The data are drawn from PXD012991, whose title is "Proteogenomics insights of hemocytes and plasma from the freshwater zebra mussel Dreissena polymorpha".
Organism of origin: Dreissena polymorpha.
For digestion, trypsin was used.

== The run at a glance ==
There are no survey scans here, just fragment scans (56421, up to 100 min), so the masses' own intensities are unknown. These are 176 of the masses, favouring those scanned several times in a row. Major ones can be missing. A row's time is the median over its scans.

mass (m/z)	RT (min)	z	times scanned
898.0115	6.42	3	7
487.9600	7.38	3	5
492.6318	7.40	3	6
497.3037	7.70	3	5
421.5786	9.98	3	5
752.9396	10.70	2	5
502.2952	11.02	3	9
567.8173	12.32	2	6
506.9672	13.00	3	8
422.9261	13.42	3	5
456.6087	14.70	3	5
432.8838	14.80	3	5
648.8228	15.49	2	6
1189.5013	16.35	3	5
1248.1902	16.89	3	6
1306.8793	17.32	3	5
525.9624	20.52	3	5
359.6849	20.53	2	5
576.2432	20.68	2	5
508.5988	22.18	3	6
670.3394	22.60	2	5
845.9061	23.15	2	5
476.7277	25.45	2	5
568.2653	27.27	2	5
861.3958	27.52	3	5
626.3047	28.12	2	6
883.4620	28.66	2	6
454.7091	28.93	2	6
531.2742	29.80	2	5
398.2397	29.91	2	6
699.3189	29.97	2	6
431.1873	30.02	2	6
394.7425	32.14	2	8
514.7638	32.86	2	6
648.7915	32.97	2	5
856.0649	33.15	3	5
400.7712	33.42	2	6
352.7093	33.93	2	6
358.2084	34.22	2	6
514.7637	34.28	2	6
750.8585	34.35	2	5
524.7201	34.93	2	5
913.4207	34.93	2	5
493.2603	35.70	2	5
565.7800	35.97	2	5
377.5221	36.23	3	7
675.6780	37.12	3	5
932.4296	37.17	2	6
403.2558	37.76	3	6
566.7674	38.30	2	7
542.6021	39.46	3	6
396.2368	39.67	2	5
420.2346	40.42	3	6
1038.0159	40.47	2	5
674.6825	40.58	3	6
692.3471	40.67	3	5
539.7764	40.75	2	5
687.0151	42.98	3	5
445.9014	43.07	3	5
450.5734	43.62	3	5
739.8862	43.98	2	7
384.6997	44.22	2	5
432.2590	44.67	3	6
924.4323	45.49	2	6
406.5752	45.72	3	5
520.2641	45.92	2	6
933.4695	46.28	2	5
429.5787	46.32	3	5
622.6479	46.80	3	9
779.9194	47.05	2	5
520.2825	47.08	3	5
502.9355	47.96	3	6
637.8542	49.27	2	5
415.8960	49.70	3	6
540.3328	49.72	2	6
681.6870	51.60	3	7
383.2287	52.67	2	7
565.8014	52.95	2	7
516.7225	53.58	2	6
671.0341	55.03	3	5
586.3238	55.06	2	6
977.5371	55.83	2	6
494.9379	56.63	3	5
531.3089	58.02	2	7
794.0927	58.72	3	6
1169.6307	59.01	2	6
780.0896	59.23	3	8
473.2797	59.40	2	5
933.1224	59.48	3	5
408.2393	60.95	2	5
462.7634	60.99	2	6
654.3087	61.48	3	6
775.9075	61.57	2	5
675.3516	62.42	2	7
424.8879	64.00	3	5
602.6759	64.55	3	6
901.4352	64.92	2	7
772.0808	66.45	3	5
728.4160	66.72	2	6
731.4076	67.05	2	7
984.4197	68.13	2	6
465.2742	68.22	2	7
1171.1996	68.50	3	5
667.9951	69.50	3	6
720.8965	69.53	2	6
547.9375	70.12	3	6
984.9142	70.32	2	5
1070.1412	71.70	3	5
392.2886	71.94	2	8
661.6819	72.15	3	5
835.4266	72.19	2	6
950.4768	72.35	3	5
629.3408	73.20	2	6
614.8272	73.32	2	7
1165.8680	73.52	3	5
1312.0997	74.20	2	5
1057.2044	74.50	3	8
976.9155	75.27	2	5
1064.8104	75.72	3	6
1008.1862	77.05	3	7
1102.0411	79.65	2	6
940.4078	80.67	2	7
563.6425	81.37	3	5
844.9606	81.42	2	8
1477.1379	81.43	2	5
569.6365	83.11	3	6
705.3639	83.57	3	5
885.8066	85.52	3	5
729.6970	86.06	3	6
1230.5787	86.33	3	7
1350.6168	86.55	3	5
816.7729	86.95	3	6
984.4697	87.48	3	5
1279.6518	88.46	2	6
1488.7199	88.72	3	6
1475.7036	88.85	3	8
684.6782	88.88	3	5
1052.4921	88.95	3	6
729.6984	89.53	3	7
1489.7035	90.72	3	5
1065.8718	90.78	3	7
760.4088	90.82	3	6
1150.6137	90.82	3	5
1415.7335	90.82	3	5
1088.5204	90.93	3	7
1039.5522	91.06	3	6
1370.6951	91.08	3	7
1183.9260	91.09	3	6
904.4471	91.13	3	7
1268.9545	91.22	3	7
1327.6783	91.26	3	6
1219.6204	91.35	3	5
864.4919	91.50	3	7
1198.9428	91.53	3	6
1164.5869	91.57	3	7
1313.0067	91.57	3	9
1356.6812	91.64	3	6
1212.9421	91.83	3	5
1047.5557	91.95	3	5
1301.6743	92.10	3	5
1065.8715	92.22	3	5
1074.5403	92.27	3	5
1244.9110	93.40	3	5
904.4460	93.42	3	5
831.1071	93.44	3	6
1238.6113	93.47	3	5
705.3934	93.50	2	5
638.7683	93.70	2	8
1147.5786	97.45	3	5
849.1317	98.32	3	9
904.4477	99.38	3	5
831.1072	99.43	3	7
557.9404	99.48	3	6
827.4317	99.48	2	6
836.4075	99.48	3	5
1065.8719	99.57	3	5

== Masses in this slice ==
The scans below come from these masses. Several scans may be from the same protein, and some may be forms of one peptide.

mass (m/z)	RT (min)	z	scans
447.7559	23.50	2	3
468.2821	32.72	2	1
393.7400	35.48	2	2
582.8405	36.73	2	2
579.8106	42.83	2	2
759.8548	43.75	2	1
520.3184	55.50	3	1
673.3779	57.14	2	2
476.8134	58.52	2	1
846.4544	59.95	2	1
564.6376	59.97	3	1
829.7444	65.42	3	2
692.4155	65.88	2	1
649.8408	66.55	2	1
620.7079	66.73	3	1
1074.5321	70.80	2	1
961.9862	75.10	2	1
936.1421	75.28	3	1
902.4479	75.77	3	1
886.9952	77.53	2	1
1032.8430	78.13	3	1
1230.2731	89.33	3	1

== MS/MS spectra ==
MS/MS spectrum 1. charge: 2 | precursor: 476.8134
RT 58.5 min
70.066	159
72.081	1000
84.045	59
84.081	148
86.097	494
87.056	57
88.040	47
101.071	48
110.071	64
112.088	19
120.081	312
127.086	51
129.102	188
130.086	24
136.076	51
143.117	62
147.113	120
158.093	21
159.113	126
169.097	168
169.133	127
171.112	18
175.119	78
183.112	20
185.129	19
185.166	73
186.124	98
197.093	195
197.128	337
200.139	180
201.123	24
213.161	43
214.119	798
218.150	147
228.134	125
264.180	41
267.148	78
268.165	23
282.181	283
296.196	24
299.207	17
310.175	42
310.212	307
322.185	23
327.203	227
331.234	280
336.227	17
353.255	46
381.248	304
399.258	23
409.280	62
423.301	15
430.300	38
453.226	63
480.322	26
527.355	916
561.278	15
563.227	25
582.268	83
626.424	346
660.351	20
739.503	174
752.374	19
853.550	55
Sequence: VNIVPVLAK [very high]
Source protein: Septin (DPMN_013762, A0A9D4N610)
Matched peaks:
imm V: 72.081
y5: 527.355
b2: 214.119
imm L/I: 86.097
y6: 626.424
internal-VP: 197.128
internal-IVP: 310.212
internal-PVLA: 381.248
y3: 331.234
b3: 327.203
b2-NH3: 197.093
y1-H2O: 129.102
y2-H2O: 200.139
y7: 739.503
imm P: 70.066
imm K-NH3: 84.081
y2: 218.150
internal-VP-CO: 169.133
internal-NI: 228.134
y1: 147.113
a2: 186.124
internal-IV-CO: 185.166
internal-IVPV: 409.280
imm N: 87.056
y8: 853.550
internal-IV: 213.161
b3-NH3: 310.175
y5++: 264.180
y4: 430.300
y2-NH3: 201.123
y1-NH3: 130.086
internal-VPV: 296.196
internal-LA: 185.129
a3: 299.207

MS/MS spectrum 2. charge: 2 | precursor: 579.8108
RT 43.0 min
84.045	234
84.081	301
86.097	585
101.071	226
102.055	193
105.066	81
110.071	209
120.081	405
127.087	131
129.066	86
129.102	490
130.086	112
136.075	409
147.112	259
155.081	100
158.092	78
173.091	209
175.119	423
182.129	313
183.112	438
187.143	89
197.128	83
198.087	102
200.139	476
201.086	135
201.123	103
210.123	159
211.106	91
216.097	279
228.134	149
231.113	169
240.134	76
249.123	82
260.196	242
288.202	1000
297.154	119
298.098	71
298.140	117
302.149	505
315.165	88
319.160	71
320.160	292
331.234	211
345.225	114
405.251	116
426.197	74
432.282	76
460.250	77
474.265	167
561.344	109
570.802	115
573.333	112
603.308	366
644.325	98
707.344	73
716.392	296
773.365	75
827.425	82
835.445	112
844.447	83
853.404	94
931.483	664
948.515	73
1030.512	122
Sequence: QVSQIEADLR [very high]
Source protein: V-type proton ATPase subunit C (DPMN_015319, A0A9D4S624)
Matched peaks:
y2: 288.202
y8: 931.483
imm L/I: 86.097
a2: 200.139
y1: 175.119
y5: 603.308
y6: 716.392
internal-SQ: 216.097
imm E-H2O: 84.045
a1: 101.071
internal-EA-CO: 173.091
imm E: 102.055
y4: 474.265
b2-H2O: 210.123
b2: 228.134
internal-EA: 201.086
b3-H2O: 297.154
b3-NH3: 298.140
parent-H2O++: 570.802
internal-SQ-H2O: 198.087
b8-H2O: 853.404
b2-NH3: 211.106
b3: 315.165
y7: 844.447
y7-NH3: 827.425
y1-NH3: 158.092
b4-NH3: 426.197

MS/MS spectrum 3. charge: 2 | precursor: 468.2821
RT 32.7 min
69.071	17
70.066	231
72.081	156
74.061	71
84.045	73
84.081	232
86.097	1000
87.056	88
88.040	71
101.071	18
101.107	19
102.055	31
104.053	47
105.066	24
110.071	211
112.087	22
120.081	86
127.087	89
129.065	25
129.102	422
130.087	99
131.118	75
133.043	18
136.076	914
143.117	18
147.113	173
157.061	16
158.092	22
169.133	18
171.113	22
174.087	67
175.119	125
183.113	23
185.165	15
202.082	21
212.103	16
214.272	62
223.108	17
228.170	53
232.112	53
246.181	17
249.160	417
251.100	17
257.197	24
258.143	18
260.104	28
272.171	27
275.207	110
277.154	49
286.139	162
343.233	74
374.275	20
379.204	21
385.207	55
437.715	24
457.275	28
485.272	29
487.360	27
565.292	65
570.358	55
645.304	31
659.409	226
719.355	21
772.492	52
Sequence: YLGDIVKK [very high]
Source protein: V-type proton ATPase subunit C (DPMN_015319, A0A9D4S624)
Matched peaks:
imm L/I: 86.097
imm Y: 136.076
y1-H2O: 129.102
a2: 249.160
imm K-NH3: 84.081
y6: 659.409
y1: 147.113
internal-LGD: 286.139
imm V: 72.081
y2: 275.207
y1-NH3: 130.087
imm D: 88.040
internal-GDIV: 385.207
internal-VK: 228.170
y7: 772.492
b2: 277.154
y4: 487.360
y2-H2O: 257.197
internal-LG: 171.113
y3: 374.275
imm K: 101.107
internal-LG-CO: 143.117

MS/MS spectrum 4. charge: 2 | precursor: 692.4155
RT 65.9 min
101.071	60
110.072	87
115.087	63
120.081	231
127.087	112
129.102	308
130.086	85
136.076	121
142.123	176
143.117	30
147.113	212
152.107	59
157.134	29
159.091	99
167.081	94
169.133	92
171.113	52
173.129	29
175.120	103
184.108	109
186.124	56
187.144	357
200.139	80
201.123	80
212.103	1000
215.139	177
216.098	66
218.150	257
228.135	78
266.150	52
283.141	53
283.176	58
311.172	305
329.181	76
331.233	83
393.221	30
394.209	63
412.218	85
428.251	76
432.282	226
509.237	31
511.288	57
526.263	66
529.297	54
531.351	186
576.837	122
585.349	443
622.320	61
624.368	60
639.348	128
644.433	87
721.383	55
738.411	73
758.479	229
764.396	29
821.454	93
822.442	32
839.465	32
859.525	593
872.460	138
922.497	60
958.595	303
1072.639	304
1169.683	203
Sequence: LTPNVTNIVTIAK [very high]
Source protein: Dihydropyrimidine dehydrogenase [NADP(+)] (DPMN_064055, A0A9D4CCY5)
Matched peaks:
internal-PN: 212.103
y8: 859.525
y11++: 585.349
a2: 187.144
y1-H2O: 129.102
internal-PNV: 311.172
y10: 1072.639
y9: 958.595
y2: 218.150
y7: 758.479
y4: 432.282
y1: 147.113
y11: 1169.683
y5: 531.351
b2: 215.139
internal-PNVTNI: 639.348
y11-NH3++: 576.837
internal-PN-CO: 184.108
y6: 644.433
y1-NH3: 130.086
internal-TPNV: 412.218
y3: 331.233
y2-NH3: 201.123
y2-H2O: 200.139
internal-NI: 228.135
internal-VTNI: 428.251
internal-TNI: 329.181
internal-PNVTN: 526.263
internal-TN: 216.098

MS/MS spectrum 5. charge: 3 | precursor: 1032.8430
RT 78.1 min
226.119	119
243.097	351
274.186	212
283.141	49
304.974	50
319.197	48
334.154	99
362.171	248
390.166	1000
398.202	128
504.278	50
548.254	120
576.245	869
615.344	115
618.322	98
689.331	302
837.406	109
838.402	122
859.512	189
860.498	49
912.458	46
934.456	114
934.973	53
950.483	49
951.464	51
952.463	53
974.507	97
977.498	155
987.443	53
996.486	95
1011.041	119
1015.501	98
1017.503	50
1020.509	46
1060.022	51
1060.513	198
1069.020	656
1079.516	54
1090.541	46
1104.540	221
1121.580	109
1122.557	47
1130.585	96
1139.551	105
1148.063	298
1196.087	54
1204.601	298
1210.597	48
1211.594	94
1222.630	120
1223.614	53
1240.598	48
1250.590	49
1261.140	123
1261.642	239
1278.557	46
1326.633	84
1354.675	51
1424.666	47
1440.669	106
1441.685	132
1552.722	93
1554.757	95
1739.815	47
Sequence: (+42.01)-AEFWLISAPGDKTC(+57.02)QQTFDKLNNATAK [very high]
Source protein: V-type proton ATPase subunit C (DPMN_015319, A0A9D4S624)
Matched peaks:
b3: 390.166
b4: 576.245
y19++: 1069.020
b2: 243.097
b5: 689.331
y21++: 1148.063
y22++: 1204.601
a3: 362.171
y23++ 13C: 1261.642
y20++: 1104.540
y19-NH3++: 1060.513
y8: 859.512
b13-NH3: 1441.685
internal-PGDK: 398.202
y23++: 1261.140
y11: 1222.630
a4: 548.254
internal-APG: 226.119
y16++: 934.456
y10: 1121.580
y21-NH3++: 1139.551
internal-FW: 334.154
y6: 618.322
y22-NH3++: 1196.087
y19-H2O++: 1060.022
y5: 504.278
y3: 319.197
y15: 1739.815
y18++: 1020.509

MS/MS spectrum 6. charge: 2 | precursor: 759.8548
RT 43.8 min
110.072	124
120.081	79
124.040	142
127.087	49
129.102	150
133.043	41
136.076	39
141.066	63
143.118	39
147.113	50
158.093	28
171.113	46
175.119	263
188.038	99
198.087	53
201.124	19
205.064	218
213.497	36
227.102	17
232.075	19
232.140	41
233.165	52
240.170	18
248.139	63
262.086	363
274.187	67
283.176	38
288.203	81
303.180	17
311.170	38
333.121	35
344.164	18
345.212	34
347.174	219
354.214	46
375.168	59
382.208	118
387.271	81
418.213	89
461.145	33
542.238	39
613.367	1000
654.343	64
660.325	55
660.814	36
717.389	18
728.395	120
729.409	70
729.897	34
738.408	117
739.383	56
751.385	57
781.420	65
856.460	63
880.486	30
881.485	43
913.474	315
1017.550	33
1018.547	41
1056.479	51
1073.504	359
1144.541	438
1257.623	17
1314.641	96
Sequence: GM(+15.99)GLAC(+57.02)GQDPELVR [very high]
Source protein: Dihydropyrimidine dehydrogenase [NADP(+)] (DPMN_064055, A0A9D4CCY5)
Matched peaks:
y5: 613.367
y10: 1144.541
b3: 262.086
y9: 1073.504
y8: 913.474
y1: 175.119
a4: 347.174
b2: 205.064
y6: 728.395
b5-CH4SO: 382.208
y12: 1314.641
y3: 387.271
y2: 274.187
b2-CH4SO: 141.066
y7: 856.460
b4: 375.168
b3-CH4SO: 198.087
y9-NH3: 1056.479
internal-GL: 171.113
imm C(cam): 133.043
b6-CH4SO: 542.238
internal-GL-CO: 143.118
b4-CH4SO: 311.170
internal-C(+57.02)GQD: 461.145
y1-NH3: 158.093
internal-AC(+57.02): 232.075
internal-PE: 227.102
y11: 1257.623

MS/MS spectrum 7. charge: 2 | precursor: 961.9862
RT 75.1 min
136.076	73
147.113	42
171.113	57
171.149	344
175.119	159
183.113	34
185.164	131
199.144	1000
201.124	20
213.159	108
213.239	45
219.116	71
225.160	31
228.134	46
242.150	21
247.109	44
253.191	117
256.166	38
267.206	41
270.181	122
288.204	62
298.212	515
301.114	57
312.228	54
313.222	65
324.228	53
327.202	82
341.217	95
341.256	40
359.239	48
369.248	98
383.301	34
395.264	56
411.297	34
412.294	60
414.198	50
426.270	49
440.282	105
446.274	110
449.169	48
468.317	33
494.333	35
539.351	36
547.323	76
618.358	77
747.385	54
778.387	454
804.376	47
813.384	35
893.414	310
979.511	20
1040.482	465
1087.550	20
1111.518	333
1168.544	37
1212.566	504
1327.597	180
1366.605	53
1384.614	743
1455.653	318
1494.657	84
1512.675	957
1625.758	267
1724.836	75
Sequence: VVVLGAGDTAFDC(+57.02)ATSALR [very high]
Source protein: Dihydropyrimidine dehydrogenase [NADP(+)] (DPMN_064055, A0A9D4CCY5)
Matched peaks:
b2: 199.144
y15: 1512.675
y13: 1384.614
b3: 298.212
y11: 1212.566
y9: 1040.482
y7: 778.387
a2: 171.149
y10: 1111.518
y14: 1455.653
y8: 893.414
y16: 1625.758
y12: 1327.597
y1: 175.119
internal-VL-CO: 185.164
internal-VLG: 270.181
y4: 446.274
internal-VL: 213.159
internal-VVLG: 369.248
internal-VLGA: 341.217
y15-H2O: 1494.657
y6: 618.358
y5: 547.323
y17: 1724.836
y2: 288.204
internal-LG: 171.113
internal-GAGD: 301.114
internal-VVL: 312.228
y13-H2O: 1366.605
y3: 359.239
y16-H2O++: 804.376
b6: 539.351
y16++: 813.384
b4: 411.297
a4: 383.301
b5: 468.317
internal-LGA: 242.150

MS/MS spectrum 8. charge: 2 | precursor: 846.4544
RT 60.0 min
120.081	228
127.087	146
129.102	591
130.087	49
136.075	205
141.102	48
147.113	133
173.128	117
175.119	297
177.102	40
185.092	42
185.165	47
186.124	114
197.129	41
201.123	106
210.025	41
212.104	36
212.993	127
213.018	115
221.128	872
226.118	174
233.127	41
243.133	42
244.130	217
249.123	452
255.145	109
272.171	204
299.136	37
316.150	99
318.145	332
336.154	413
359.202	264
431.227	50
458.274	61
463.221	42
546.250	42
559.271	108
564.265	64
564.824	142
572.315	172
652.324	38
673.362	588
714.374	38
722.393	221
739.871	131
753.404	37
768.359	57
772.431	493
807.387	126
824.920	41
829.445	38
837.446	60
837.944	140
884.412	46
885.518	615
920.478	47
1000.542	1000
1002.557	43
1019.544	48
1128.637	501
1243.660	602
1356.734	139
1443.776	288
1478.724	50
Sequence: TFSLDKDLVTNVSPR [very high]
Source protein: Dihydropyrimidine dehydrogenase [NADP(+)] (DPMN_064055, A0A9D4CCY5)
Matched peaks:
y9: 1000.542
a2: 221.128
y8: 885.518
y11: 1243.660
y6: 673.362
y10: 1128.637
y7: 772.431
b2: 249.123
b3: 336.154
b3-H2O: 318.145
y1: 175.119
y13: 1443.776
y3: 359.202
imm F: 120.081
y13++: 722.393
internal-DK: 244.130
y2: 272.171
y5: 572.315
y10++: 564.824
parent-NH3++: 837.944
b7: 807.387
internal-SL-CO: 173.128
y2-NH3: 255.145
internal-SL: 201.123
internal-SLD: 316.150
b5: 564.265
y4: 458.274
parent-H2O++: 837.446
b4-H2O: 431.227
b9: 1019.544
b8: 920.478
internal-FSLD: 463.221
internal-SP: 185.092
b5-H2O: 546.250

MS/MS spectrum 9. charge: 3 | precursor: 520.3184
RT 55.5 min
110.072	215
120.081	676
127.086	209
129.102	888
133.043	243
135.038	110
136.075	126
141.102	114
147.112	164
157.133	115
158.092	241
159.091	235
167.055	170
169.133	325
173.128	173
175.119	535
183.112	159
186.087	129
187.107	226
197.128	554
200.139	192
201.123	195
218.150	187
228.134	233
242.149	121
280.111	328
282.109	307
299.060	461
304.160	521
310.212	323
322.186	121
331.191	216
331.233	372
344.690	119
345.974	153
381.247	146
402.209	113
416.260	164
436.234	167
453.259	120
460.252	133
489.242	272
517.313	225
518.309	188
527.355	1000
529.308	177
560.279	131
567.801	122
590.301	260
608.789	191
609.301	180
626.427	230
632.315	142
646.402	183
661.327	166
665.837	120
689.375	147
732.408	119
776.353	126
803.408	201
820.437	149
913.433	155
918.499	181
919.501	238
Against scan 1, the neutral mass is about 606.32 Da heavier. Shared peaks include scan 1's y1, y2, y3, y5 and y6. Moved by the same mass: scan 1's b2 to 820.437 (b7 here).
Sequence: ALHNK(+43.01)VNIVPVLAK [high]
Source protein: Septin (DPMN_013762, A0A9D4N610)
Matched peaks:
y5: 527.355
y1-H2O: 129.102
y3: 331.233
internal-IVP: 310.212
b5-NH3: 590.301
y6: 626.427
imm H: 110.072
b7-NH3: 803.408
y2-NH3: 201.123
y2-H2O: 200.139
y2: 218.150
b4: 436.234
y1: 147.112
b7: 820.437
b6-NH3: 689.375
internal-PVLA: 381.247
b3: 322.186
a2: 157.133
b7-NH3++: 402.209

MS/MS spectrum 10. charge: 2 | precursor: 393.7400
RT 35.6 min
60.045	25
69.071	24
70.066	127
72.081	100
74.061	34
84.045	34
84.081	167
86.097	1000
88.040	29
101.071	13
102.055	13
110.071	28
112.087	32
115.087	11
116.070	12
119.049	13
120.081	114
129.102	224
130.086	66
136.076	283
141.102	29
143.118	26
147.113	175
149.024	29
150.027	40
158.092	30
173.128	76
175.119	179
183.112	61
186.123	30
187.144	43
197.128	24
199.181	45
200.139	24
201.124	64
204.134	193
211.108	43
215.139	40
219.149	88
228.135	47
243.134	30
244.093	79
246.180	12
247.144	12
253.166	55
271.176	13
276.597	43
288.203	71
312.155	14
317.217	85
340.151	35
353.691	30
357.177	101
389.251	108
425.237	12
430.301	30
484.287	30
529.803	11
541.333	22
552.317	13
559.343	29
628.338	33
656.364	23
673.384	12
Sequence: LNELIGK [very high]
Source protein: Dihydropyrimidine dehydrogenase [NADP(+)] (DPMN_064055, A0A9D4CCY5)
Matched peaks:
imm L/I: 86.097
y1-H2O: 129.102
y2: 204.134
y1: 147.113
imm K-NH3: 84.081
b3: 357.177
y3: 317.217
internal-NE: 244.093
y1-NH3: 130.086
b2: 228.135
b2-NH3: 211.108
internal-EL-CO: 215.139
b3-NH3: 340.151
imm E-H2O: 84.045
internal-EL: 243.134
y2-H2O: 186.123
y4: 430.301
y5: 559.343
a2: 200.139
y6-NH3: 656.364
y5-H2O: 541.333
imm E: 102.055
y6: 673.384
Looks chimeric with: IRVDSGYTIR/3 at m/z 393.89, with y1 175.119, y2 288.203, y3 389.251, b4 484.287, y4 552.317, b6 628.338

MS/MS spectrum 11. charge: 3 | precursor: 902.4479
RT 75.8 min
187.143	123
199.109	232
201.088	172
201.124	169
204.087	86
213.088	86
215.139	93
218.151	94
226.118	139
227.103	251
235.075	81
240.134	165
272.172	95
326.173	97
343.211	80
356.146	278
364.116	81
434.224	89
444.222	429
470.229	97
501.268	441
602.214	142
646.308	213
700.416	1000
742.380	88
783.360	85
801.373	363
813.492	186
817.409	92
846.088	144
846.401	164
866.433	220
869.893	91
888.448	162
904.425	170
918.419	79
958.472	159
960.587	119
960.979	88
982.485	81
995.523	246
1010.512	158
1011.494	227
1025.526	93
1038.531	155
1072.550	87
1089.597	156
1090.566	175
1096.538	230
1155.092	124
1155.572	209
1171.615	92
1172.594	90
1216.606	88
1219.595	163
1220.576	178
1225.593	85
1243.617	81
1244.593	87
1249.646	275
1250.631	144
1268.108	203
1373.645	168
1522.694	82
Sequence: AVPEEMDLAKDEKC(+57.02)EFLPFLAPR [high]
Source protein: Dihydropyrimidine dehydrogenase [NADP(+)] (DPMN_064055, A0A9D4CCY5)
Matched peaks:
y6: 700.416
internal-KDEK: 501.268
internal-PEE: 356.146
y10: 1249.646
y14-H2O++: 866.433
y21++: 1268.108
y7: 813.492
y18++: 1090.566
y20++: 1219.595
y9: 1089.597
internal-PEEMD: 602.214
y19++: 1155.092
internal-VPE: 326.173
y2: 272.172
y3: 343.211

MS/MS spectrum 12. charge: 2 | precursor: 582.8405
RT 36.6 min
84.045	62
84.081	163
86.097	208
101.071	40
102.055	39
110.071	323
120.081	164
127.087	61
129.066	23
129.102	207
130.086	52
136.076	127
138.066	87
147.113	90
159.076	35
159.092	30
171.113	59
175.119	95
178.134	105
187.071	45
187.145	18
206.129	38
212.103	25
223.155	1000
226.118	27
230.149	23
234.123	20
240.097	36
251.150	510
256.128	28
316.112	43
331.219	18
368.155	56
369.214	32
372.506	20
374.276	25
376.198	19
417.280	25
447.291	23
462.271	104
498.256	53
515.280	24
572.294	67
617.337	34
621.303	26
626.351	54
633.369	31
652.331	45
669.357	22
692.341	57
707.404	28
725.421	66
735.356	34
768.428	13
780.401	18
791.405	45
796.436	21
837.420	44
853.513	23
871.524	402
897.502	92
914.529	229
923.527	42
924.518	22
Sequence: no confident match

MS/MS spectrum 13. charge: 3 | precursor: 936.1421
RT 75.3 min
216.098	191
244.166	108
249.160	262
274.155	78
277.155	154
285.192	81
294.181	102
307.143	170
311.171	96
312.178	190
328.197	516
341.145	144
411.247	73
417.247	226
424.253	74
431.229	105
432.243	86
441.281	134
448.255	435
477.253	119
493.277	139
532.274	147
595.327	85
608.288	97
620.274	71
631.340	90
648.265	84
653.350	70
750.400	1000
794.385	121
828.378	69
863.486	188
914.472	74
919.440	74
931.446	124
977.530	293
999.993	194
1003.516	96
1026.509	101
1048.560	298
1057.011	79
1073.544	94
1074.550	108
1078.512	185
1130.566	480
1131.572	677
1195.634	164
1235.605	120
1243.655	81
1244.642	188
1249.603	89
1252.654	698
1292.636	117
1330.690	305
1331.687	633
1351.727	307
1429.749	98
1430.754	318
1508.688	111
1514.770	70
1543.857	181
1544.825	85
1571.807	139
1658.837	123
Sequence: YLK(+43.01)FVNPDQSGYVGFANLPNQVHR [high]
Source protein: Septin (DPMN_013762, A0A9D4N610)
Matched peaks:
y6: 750.400
y11: 1252.654
b9-H2O: 1130.566
b3: 448.255
y12: 1351.727
y9: 1048.560
y8: 977.530
a2: 249.160
y18++: 999.993
internal-QS: 216.098
y2: 312.178
y7: 863.486
y10: 1195.634
b2: 277.155
internal-PDQ: 341.145
y14: 1571.807
y15: 1658.837
b10: 1235.605
b11: 1292.636
b3-NH3: 431.229
internal-VNP: 311.171
y7++: 432.243
b4: 595.327
internal-PDQSGY: 648.265
internal-LK(+43.01): 285.192
y19++: 1057.011
y3: 411.247
y5: 653.350

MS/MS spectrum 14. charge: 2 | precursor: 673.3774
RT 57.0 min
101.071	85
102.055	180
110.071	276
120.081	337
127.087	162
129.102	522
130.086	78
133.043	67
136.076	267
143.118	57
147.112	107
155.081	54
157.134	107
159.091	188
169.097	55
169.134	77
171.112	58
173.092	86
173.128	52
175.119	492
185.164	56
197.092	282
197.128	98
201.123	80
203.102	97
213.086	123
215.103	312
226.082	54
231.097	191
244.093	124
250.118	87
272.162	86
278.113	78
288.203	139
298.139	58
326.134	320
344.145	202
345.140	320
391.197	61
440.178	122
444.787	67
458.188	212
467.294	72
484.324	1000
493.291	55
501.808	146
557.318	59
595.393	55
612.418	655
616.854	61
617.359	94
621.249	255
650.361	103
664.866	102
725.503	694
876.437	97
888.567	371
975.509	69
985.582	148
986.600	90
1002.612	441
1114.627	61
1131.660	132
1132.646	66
Sequence: (+42.01)-ATENYIKPVLR [very high]
Source protein: Septin (DPMN_013762, A0A9D4N610)
Matched peaks:
y4: 484.324
y6: 725.503
y5: 612.418
y1: 175.119
y8: 1002.612
y7: 888.567
b3-H2O: 326.134
internal-TEN: 345.140
b2: 215.103
b2-H2O: 197.092
imm Y: 136.076
b5: 621.249
b4: 458.188
b3: 344.145
internal-TE: 231.097
imm E: 102.055
y8-NH3: 985.582
y8++: 501.808
y2: 288.203
y9: 1131.660
internal-EN: 244.093
internal-TE-H2O: 213.086
b4-H2O: 440.178
parent-NH3++: 664.866
internal-PV: 197.128
internal-TE-CO: 203.102
internal-NY-CO: 250.118
internal-NY: 278.113
internal-PV-CO: 169.134
y4-NH3: 467.294
y7++: 444.787
y9-NH3: 1114.627
internal-NYI: 391.197
y10++: 616.854
y8-NH3++: 493.291
y5-NH3: 595.393
internal-EN-H2O: 226.082

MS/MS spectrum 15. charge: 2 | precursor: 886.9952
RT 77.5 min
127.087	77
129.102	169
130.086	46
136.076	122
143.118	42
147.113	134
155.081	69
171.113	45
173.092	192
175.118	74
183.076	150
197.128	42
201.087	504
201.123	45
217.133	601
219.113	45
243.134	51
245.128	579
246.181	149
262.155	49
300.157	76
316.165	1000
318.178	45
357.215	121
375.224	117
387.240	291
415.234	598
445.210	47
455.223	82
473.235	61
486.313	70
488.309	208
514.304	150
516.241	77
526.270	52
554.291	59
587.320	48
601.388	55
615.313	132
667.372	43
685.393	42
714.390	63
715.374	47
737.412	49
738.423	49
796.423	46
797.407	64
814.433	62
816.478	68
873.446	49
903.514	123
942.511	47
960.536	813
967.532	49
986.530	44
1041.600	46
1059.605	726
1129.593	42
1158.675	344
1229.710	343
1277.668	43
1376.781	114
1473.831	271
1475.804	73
Sequence: EAVPFAVVGSNTIIEVK [very high]
Source protein: Septin (DPMN_013762, A0A9D4N610)
Matched peaks:
internal-PFA: 316.165
y9: 960.536
y10: 1059.605
internal-PF-CO: 217.133
internal-AVPF: 415.234
internal-PF: 245.128
b2: 201.087
y11: 1158.675
y12: 1229.710
y14: 1473.831
y4: 488.309
a2: 173.092
y1-H2O: 129.102
b2-H2O: 183.076
internal-PFAVV: 514.304
y2: 246.181
y1: 147.113
b6: 615.313
y8: 903.514
y3-H2O: 357.215
y3: 375.224
y13: 1376.781
b3: 300.157
y7: 816.478
y5: 601.388
b5-H2O: 526.270
internal-IE: 243.134
a6: 587.320
y10-H2O: 1041.600
y1-NH3: 130.086
internal-AV: 171.113
internal-FA: 219.113
internal-AV-CO: 143.118
internal-VP: 197.128

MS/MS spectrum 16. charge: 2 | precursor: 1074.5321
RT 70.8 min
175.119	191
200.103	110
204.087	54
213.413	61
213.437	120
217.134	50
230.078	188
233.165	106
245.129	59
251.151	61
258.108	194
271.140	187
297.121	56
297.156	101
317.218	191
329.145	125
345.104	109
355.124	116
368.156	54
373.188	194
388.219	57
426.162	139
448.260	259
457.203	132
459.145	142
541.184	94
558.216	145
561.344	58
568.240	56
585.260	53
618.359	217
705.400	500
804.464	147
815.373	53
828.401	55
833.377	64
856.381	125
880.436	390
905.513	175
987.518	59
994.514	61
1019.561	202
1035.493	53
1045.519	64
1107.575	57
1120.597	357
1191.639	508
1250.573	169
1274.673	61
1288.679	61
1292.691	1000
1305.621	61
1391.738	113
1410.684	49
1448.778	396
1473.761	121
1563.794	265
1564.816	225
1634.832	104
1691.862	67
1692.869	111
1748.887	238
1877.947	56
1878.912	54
Sequence: AAQEGGADGVTATNTVSGLMGLK [very high]
Source protein: Dihydropyrimidine dehydrogenase [NADP(+)] (DPMN_064055, A0A9D4CCY5)
Matched peaks:
y13: 1292.691
y12: 1191.639
y7: 705.400
y15: 1448.778
y11: 1120.597
y16: 1563.794
y4: 448.260
y19: 1748.887
y6: 618.359
y10: 1019.561
internal-QE: 258.108
y3: 317.218
b3: 271.140
y9: 905.513
y8: 804.464
b5: 457.203
b10: 856.381
internal-AQE: 329.145
y14: 1391.738
y18 13C: 1692.869
internal-AQ: 200.103
y17: 1634.832
y18: 1691.862
y13-H2O: 1274.673
y5: 561.344
b7-NH3: 568.240
y20: 1877.947
b7: 585.260

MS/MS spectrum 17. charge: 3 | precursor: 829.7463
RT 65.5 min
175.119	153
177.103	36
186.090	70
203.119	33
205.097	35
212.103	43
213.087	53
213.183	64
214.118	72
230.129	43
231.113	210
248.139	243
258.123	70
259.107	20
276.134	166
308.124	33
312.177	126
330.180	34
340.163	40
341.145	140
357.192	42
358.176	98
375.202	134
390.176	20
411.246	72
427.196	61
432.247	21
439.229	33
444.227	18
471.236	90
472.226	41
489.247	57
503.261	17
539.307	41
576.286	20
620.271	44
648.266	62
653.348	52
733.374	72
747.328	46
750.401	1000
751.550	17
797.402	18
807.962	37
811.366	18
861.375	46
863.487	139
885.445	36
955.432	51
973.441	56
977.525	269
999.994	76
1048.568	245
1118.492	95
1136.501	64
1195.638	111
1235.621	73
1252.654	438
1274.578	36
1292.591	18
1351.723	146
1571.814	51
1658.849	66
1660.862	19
Against scan 13, this peptide measures about 319.19 Da lighter. Recurring here: scan 13's y8, y9, y10, y11, y12, y14, y15 and y18++.
Sequence: KFVNPDQSGYVGFANLPNQVHR [high]
Source protein: Septin (DPMN_013762, A0A9D4N610)
Matched peaks:
y6: 750.401
y11: 1252.654
y8: 977.525
y9: 1048.568
internal-GFA: 276.134
y1: 175.119
y12: 1351.723
internal-PDQ: 341.145
y7: 863.487
internal-VGFA: 375.202
y2: 312.177
y10: 1195.638
y18++: 999.994
b11: 1235.621
y3: 411.246
internal-VN: 214.118
y6-NH3: 733.374
y15: 1658.849
internal-PDQSGY: 648.266
internal-PD: 213.087
y5: 653.348
y14: 1571.814
internal-NP: 212.103
y4: 539.307
internal-PNQ: 340.163
y16-NH3++: 885.445
internal-GF-CO: 177.103
internal-GF: 205.097
internal-SGY: 308.124
internal-NLPN: 439.229
y7++: 432.247
internal-GFAN: 390.176
internal-PNQVH: 576.286

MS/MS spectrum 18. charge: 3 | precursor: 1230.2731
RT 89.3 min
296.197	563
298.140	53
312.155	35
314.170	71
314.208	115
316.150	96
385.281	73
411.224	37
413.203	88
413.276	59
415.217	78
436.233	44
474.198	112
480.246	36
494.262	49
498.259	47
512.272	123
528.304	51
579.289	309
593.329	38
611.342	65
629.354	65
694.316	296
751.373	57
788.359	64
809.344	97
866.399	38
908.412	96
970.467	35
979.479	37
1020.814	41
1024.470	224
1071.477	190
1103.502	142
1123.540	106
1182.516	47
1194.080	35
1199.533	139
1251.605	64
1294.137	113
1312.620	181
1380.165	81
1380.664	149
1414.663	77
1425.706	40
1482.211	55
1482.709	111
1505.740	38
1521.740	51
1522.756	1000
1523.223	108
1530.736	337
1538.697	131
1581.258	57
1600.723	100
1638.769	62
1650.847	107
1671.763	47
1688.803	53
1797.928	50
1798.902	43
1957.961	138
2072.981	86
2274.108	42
Sequence: LTVVDTPGFGDSLNSIDC(+57.02)FKPILQYVDDQFER [high]
Source protein: Septin (DPMN_013762, A0A9D4N610)
Matched peaks:
y12: 1522.756
b3-H2O: 296.197
y26++: 1530.736
y4: 579.289
y5: 694.316
y8: 1071.477
y10: 1312.620
y23++ 13C: 1380.664
y9: 1199.533
y15: 1957.961
b3: 314.208
y21++: 1294.137
internal-PGFGD: 474.198
y25++ 13C: 1482.709
y13: 1650.847
b21-H2O++: 1123.540
y6: 809.344
y7: 908.412
internal-VDT: 316.150
internal-VDTP: 413.203
y16: 2072.981
y23++: 1380.165
internal-TVVD: 415.217
a4: 385.281
internal-VVD: 314.170
b6: 629.354
b6-H2O: 611.342
y28++: 1638.769
b4: 413.276
y27++: 1581.258
y25++: 1482.211
internal-VDT-H2O: 298.140
b5: 528.304
y26-H2O++: 1521.740
y14: 1797.928
y9-NH3: 1182.516
y11: 1425.706
y12-NH3: 1505.740
y15++: 979.479
y19++: 1194.080
y15-H2O++: 970.467
Looks chimeric with: SDDVTVDAGLAAKEADELFAAGEYQVGTDESVFNR/3 at m/z 1230.58, with y3 436.233, y6 751.373, y7 866.399, y9 1024.470, y11 1251.605, y12 1414.663, y14 1600.723, y15 1671.763

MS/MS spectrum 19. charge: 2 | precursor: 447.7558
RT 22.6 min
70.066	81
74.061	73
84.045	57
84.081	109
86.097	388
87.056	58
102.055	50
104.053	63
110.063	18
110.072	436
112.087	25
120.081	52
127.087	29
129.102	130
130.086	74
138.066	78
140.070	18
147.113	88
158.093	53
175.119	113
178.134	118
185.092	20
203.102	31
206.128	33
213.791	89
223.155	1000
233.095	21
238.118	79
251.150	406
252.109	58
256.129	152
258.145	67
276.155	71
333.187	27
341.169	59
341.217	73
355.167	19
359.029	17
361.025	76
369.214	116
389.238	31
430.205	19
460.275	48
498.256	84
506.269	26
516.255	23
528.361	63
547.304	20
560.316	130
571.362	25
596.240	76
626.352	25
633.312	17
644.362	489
Sequence: HIPSALEK [very high]
Source protein: Septin (DPMN_013762, A0A9D4N610)
Matched peaks:
a2: 223.155
y6: 644.362
imm H: 110.072
b2: 251.150
imm L/I: 86.097
internal-PSA: 256.129
y1-H2O: 129.102
internal-IPSA: 369.214
imm K-NH3: 84.081
y1: 147.113
internal-PSALE: 498.256
imm P: 70.066
internal-PSA-H2O: 238.118
y1-NH3: 130.086
y2: 276.155
y2-H2O: 258.145
imm E-H2O: 84.045
imm E: 102.055
y4: 460.275
y3: 389.238
b5: 506.269
y6-H2O: 626.352
y5: 547.304
internal-PS: 185.092

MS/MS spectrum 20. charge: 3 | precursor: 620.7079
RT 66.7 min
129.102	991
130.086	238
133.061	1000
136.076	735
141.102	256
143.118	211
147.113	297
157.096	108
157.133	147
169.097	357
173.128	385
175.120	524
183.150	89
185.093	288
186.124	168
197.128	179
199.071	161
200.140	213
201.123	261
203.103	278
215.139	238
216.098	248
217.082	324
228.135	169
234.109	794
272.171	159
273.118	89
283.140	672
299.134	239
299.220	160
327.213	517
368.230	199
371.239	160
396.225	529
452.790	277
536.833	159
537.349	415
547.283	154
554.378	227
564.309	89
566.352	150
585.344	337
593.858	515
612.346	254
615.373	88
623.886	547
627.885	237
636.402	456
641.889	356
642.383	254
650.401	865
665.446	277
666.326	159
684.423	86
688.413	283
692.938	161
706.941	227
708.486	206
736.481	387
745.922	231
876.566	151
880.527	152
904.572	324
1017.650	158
Sequence: RGIPLKAPAPANLILTTN [very high]
Source protein: Dihydropyrimidine dehydrogenase [NADP(+)] (DPMN_064055, A0A9D4CCY5)
Matched peaks:
y1: 133.061
b13++: 650.401
y2: 234.109
internal-PAN: 283.140
internal-PANL: 396.225
b3: 327.213
b12++: 593.858
b5: 537.349
b7: 736.481
b13-NH3++: 641.889
b12-NH3++: 585.344
b9: 904.572
y2-NH3: 217.082
b9++: 452.790
b6: 665.446
y2-H2O: 216.098
b14++: 706.941
a7: 708.486
internal-KAPA: 368.230
a3: 299.220
b11++: 536.833

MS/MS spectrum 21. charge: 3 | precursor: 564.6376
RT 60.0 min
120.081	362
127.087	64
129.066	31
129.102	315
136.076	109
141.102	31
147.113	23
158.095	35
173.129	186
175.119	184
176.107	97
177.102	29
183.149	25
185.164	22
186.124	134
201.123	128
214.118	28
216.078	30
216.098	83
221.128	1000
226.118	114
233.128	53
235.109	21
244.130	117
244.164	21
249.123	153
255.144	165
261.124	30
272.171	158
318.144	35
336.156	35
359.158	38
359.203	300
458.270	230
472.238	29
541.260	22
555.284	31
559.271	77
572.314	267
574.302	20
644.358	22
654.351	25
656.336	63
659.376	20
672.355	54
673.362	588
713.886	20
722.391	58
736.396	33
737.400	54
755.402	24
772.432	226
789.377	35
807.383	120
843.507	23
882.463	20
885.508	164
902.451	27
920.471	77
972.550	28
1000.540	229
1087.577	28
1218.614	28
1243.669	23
Same neutral mass as scan 8, at another charge and at about the same time. Recurring here: that scan's y4, y5, y6, y7, y8, y9, y11 and y13++.
Sequence: TFSLDKDLVTNVSPR [very high]
Source protein: Dihydropyrimidine dehydrogenase [NADP(+)] (DPMN_064055, A0A9D4CCY5)
Matched peaks:
a2: 221.128
y6: 673.362
imm F: 120.081
y3: 359.203
y5: 572.314
y4: 458.270
y9: 1000.540
y7: 772.432
internal-SL-CO: 173.129
y1: 175.119
y2-NH3: 255.144
y8: 885.508
y2: 272.171
b2: 249.123
internal-NV-CO: 186.124
internal-SL: 201.123
b7: 807.383
internal-DK: 244.130
internal-TN: 216.098
b8: 920.471
y6-NH3: 656.336
y13++: 722.391
internal-DKD: 359.158
b3: 336.156
b3-H2O: 318.144
y1-NH3: 158.095
b7-H2O: 789.377
y5-NH3: 555.284
internal-LDKD: 472.238
internal-NV: 214.118
b8-H2O: 902.451
y7-NH3: 755.402
y11: 1243.669
internal-FS: 235.109
y13-NH3++: 713.886

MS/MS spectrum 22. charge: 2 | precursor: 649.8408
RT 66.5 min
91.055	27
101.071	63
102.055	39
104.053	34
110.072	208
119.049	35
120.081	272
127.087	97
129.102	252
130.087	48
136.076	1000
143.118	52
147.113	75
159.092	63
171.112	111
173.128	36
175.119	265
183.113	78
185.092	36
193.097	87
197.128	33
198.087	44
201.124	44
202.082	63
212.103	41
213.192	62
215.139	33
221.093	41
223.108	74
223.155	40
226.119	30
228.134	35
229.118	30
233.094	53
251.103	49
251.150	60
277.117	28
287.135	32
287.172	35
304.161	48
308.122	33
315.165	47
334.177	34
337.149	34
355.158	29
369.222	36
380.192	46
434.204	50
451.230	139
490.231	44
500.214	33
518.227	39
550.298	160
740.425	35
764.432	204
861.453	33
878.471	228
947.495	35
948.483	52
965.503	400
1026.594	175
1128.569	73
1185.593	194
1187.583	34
Sequence: LGYSNLTVFER [very high]
Source protein: Dihydropyrimidine dehydrogenase [NADP(+)] (DPMN_064055, A0A9D4CCY5)
Matched peaks:
imm Y: 136.076
y8: 965.503
imm F: 120.081
y1: 175.119
y7: 878.471
y6: 764.432
y10: 1185.593
y4: 550.298
y3: 451.230
b2: 171.112
internal-GY-CO: 193.097
internal-TV-H2O: 183.113
internal-YS-CO: 223.108
y9: 1128.569
internal-SN: 202.082
internal-YS-H2O: 233.094
a2: 143.118
y8-NH3: 948.483
y3-NH3: 434.204
internal-YS: 251.103
y2: 304.161
internal-SNL: 315.165
internal-TV: 201.124
internal-GY: 221.093
b5-NH3: 518.227
imm E: 102.055
internal-TV-CO: 173.128
y8-H2O: 947.495
internal-NL: 228.134
b3: 334.177
y7-NH3: 861.453
internal-GYS: 308.122
internal-LT: 215.139
internal-LT-H2O: 197.128
y2-NH3: 287.135
internal-FE: 277.117

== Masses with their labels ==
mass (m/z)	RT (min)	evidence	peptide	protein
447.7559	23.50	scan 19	HIPSALEK	Septin (A0A9D4N610)
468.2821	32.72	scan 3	YLGDIVKK	V-type proton ATPase subunit C (A0A9D4S624)
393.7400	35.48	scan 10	LNELIGK	Dihydropyrimidine dehydrogenase [NADP(+)] (A0A9D4CCY5)
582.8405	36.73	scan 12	unlabelled	-
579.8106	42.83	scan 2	QVSQIEADLR	V-type proton ATPase subunit C (A0A9D4S624)
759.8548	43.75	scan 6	GM(+15.99)GLAC(+57.02)GQDPELVR	Dihydropyrimidine dehydrogenase [NADP(+)] (A0A9D4CCY5)
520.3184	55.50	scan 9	ALHNK(+43.01)VNIVPVLAK	Septin (A0A9D4N610)
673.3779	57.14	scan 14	(+42.01)-ATENYIKPVLR	Septin (A0A9D4N610)
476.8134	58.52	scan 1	VNIVPVLAK	Septin (A0A9D4N610)
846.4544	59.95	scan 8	TFSLDKDLVTNVSPR	Dihydropyrimidine dehydrogenase [NADP(+)] (A0A9D4CCY5)
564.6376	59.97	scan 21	TFSLDKDLVTNVSPR	Dihydropyrimidine dehydrogenase [NADP(+)] (A0A9D4CCY5)
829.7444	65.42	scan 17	KFVNPDQSGYVGFANLPNQVHR	Septin (A0A9D4N610)
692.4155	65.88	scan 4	LTPNVTNIVTIAK	Dihydropyrimidine dehydrogenase [NADP(+)] (A0A9D4CCY5)
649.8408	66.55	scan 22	LGYSNLTVFER	Dihydropyrimidine dehydrogenase [NADP(+)] (A0A9D4CCY5)
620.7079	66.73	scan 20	RGIPLKAPAPANLILTTN	Dihydropyrimidine dehydrogenase [NADP(+)] (A0A9D4CCY5)
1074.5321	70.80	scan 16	AAQEGGADGVTATNTVSGLMGLK	Dihydropyrimidine dehydrogenase [NADP(+)] (A0A9D4CCY5)
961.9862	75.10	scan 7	VVVLGAGDTAFDC(+57.02)ATSALR	Dihydropyrimidine dehydrogenase [NADP(+)] (A0A9D4CCY5)
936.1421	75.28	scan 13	YLK(+43.01)FVNPDQSGYVGFANLPNQVHR	Septin (A0A9D4N610)
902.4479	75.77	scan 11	AVPEEMDLAKDEKC(+57.02)EFLPFLAPR	Dihydropyrimidine dehydrogenase [NADP(+)] (A0A9D4CCY5)
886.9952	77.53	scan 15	EAVPFAVVGSNTIIEVK	Septin (A0A9D4N610)
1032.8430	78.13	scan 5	(+42.01)-AEFWLISAPGDKTC(+57.02)QQTFDKLNNATAK	V-type proton ATPase subunit C (A0A9D4S624)
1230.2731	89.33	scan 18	LTVVDTPGFGDSLNSIDC(+57.02)FKPILQYVDDQFER	Septin (A0A9D4N610)

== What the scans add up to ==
- Scans 1, 9, 13, 14, 15, 17, 18 and 19: 8 peptides of Septin (DPMN_013762, A0A9D4N610). These scans cover residues 2-12, 61-84, 122-129, 152-183, 225-238 and 288-304 of its 432 residues.
- Scans 2, 3 and 5: 3 peptides of V-type proton ATPase subunit C (DPMN_015319, A0A9D4S624). These scans cover residues 2-28, 128-137 and 165-172 of its 387 residues.
- Scans 4, 6, 7, 8, 10, 11, 16, 20, 21 and 22: 9 peptides of Dihydropyrimidine dehydrogenase [NADP(+)] (DPMN_064055, A0A9D4CCY5). These scans cover residues 209-219, 335-353, 372-394, 575-589, 679-692, 710-745, 868-874 and 1016-1033 of its 1033 residues.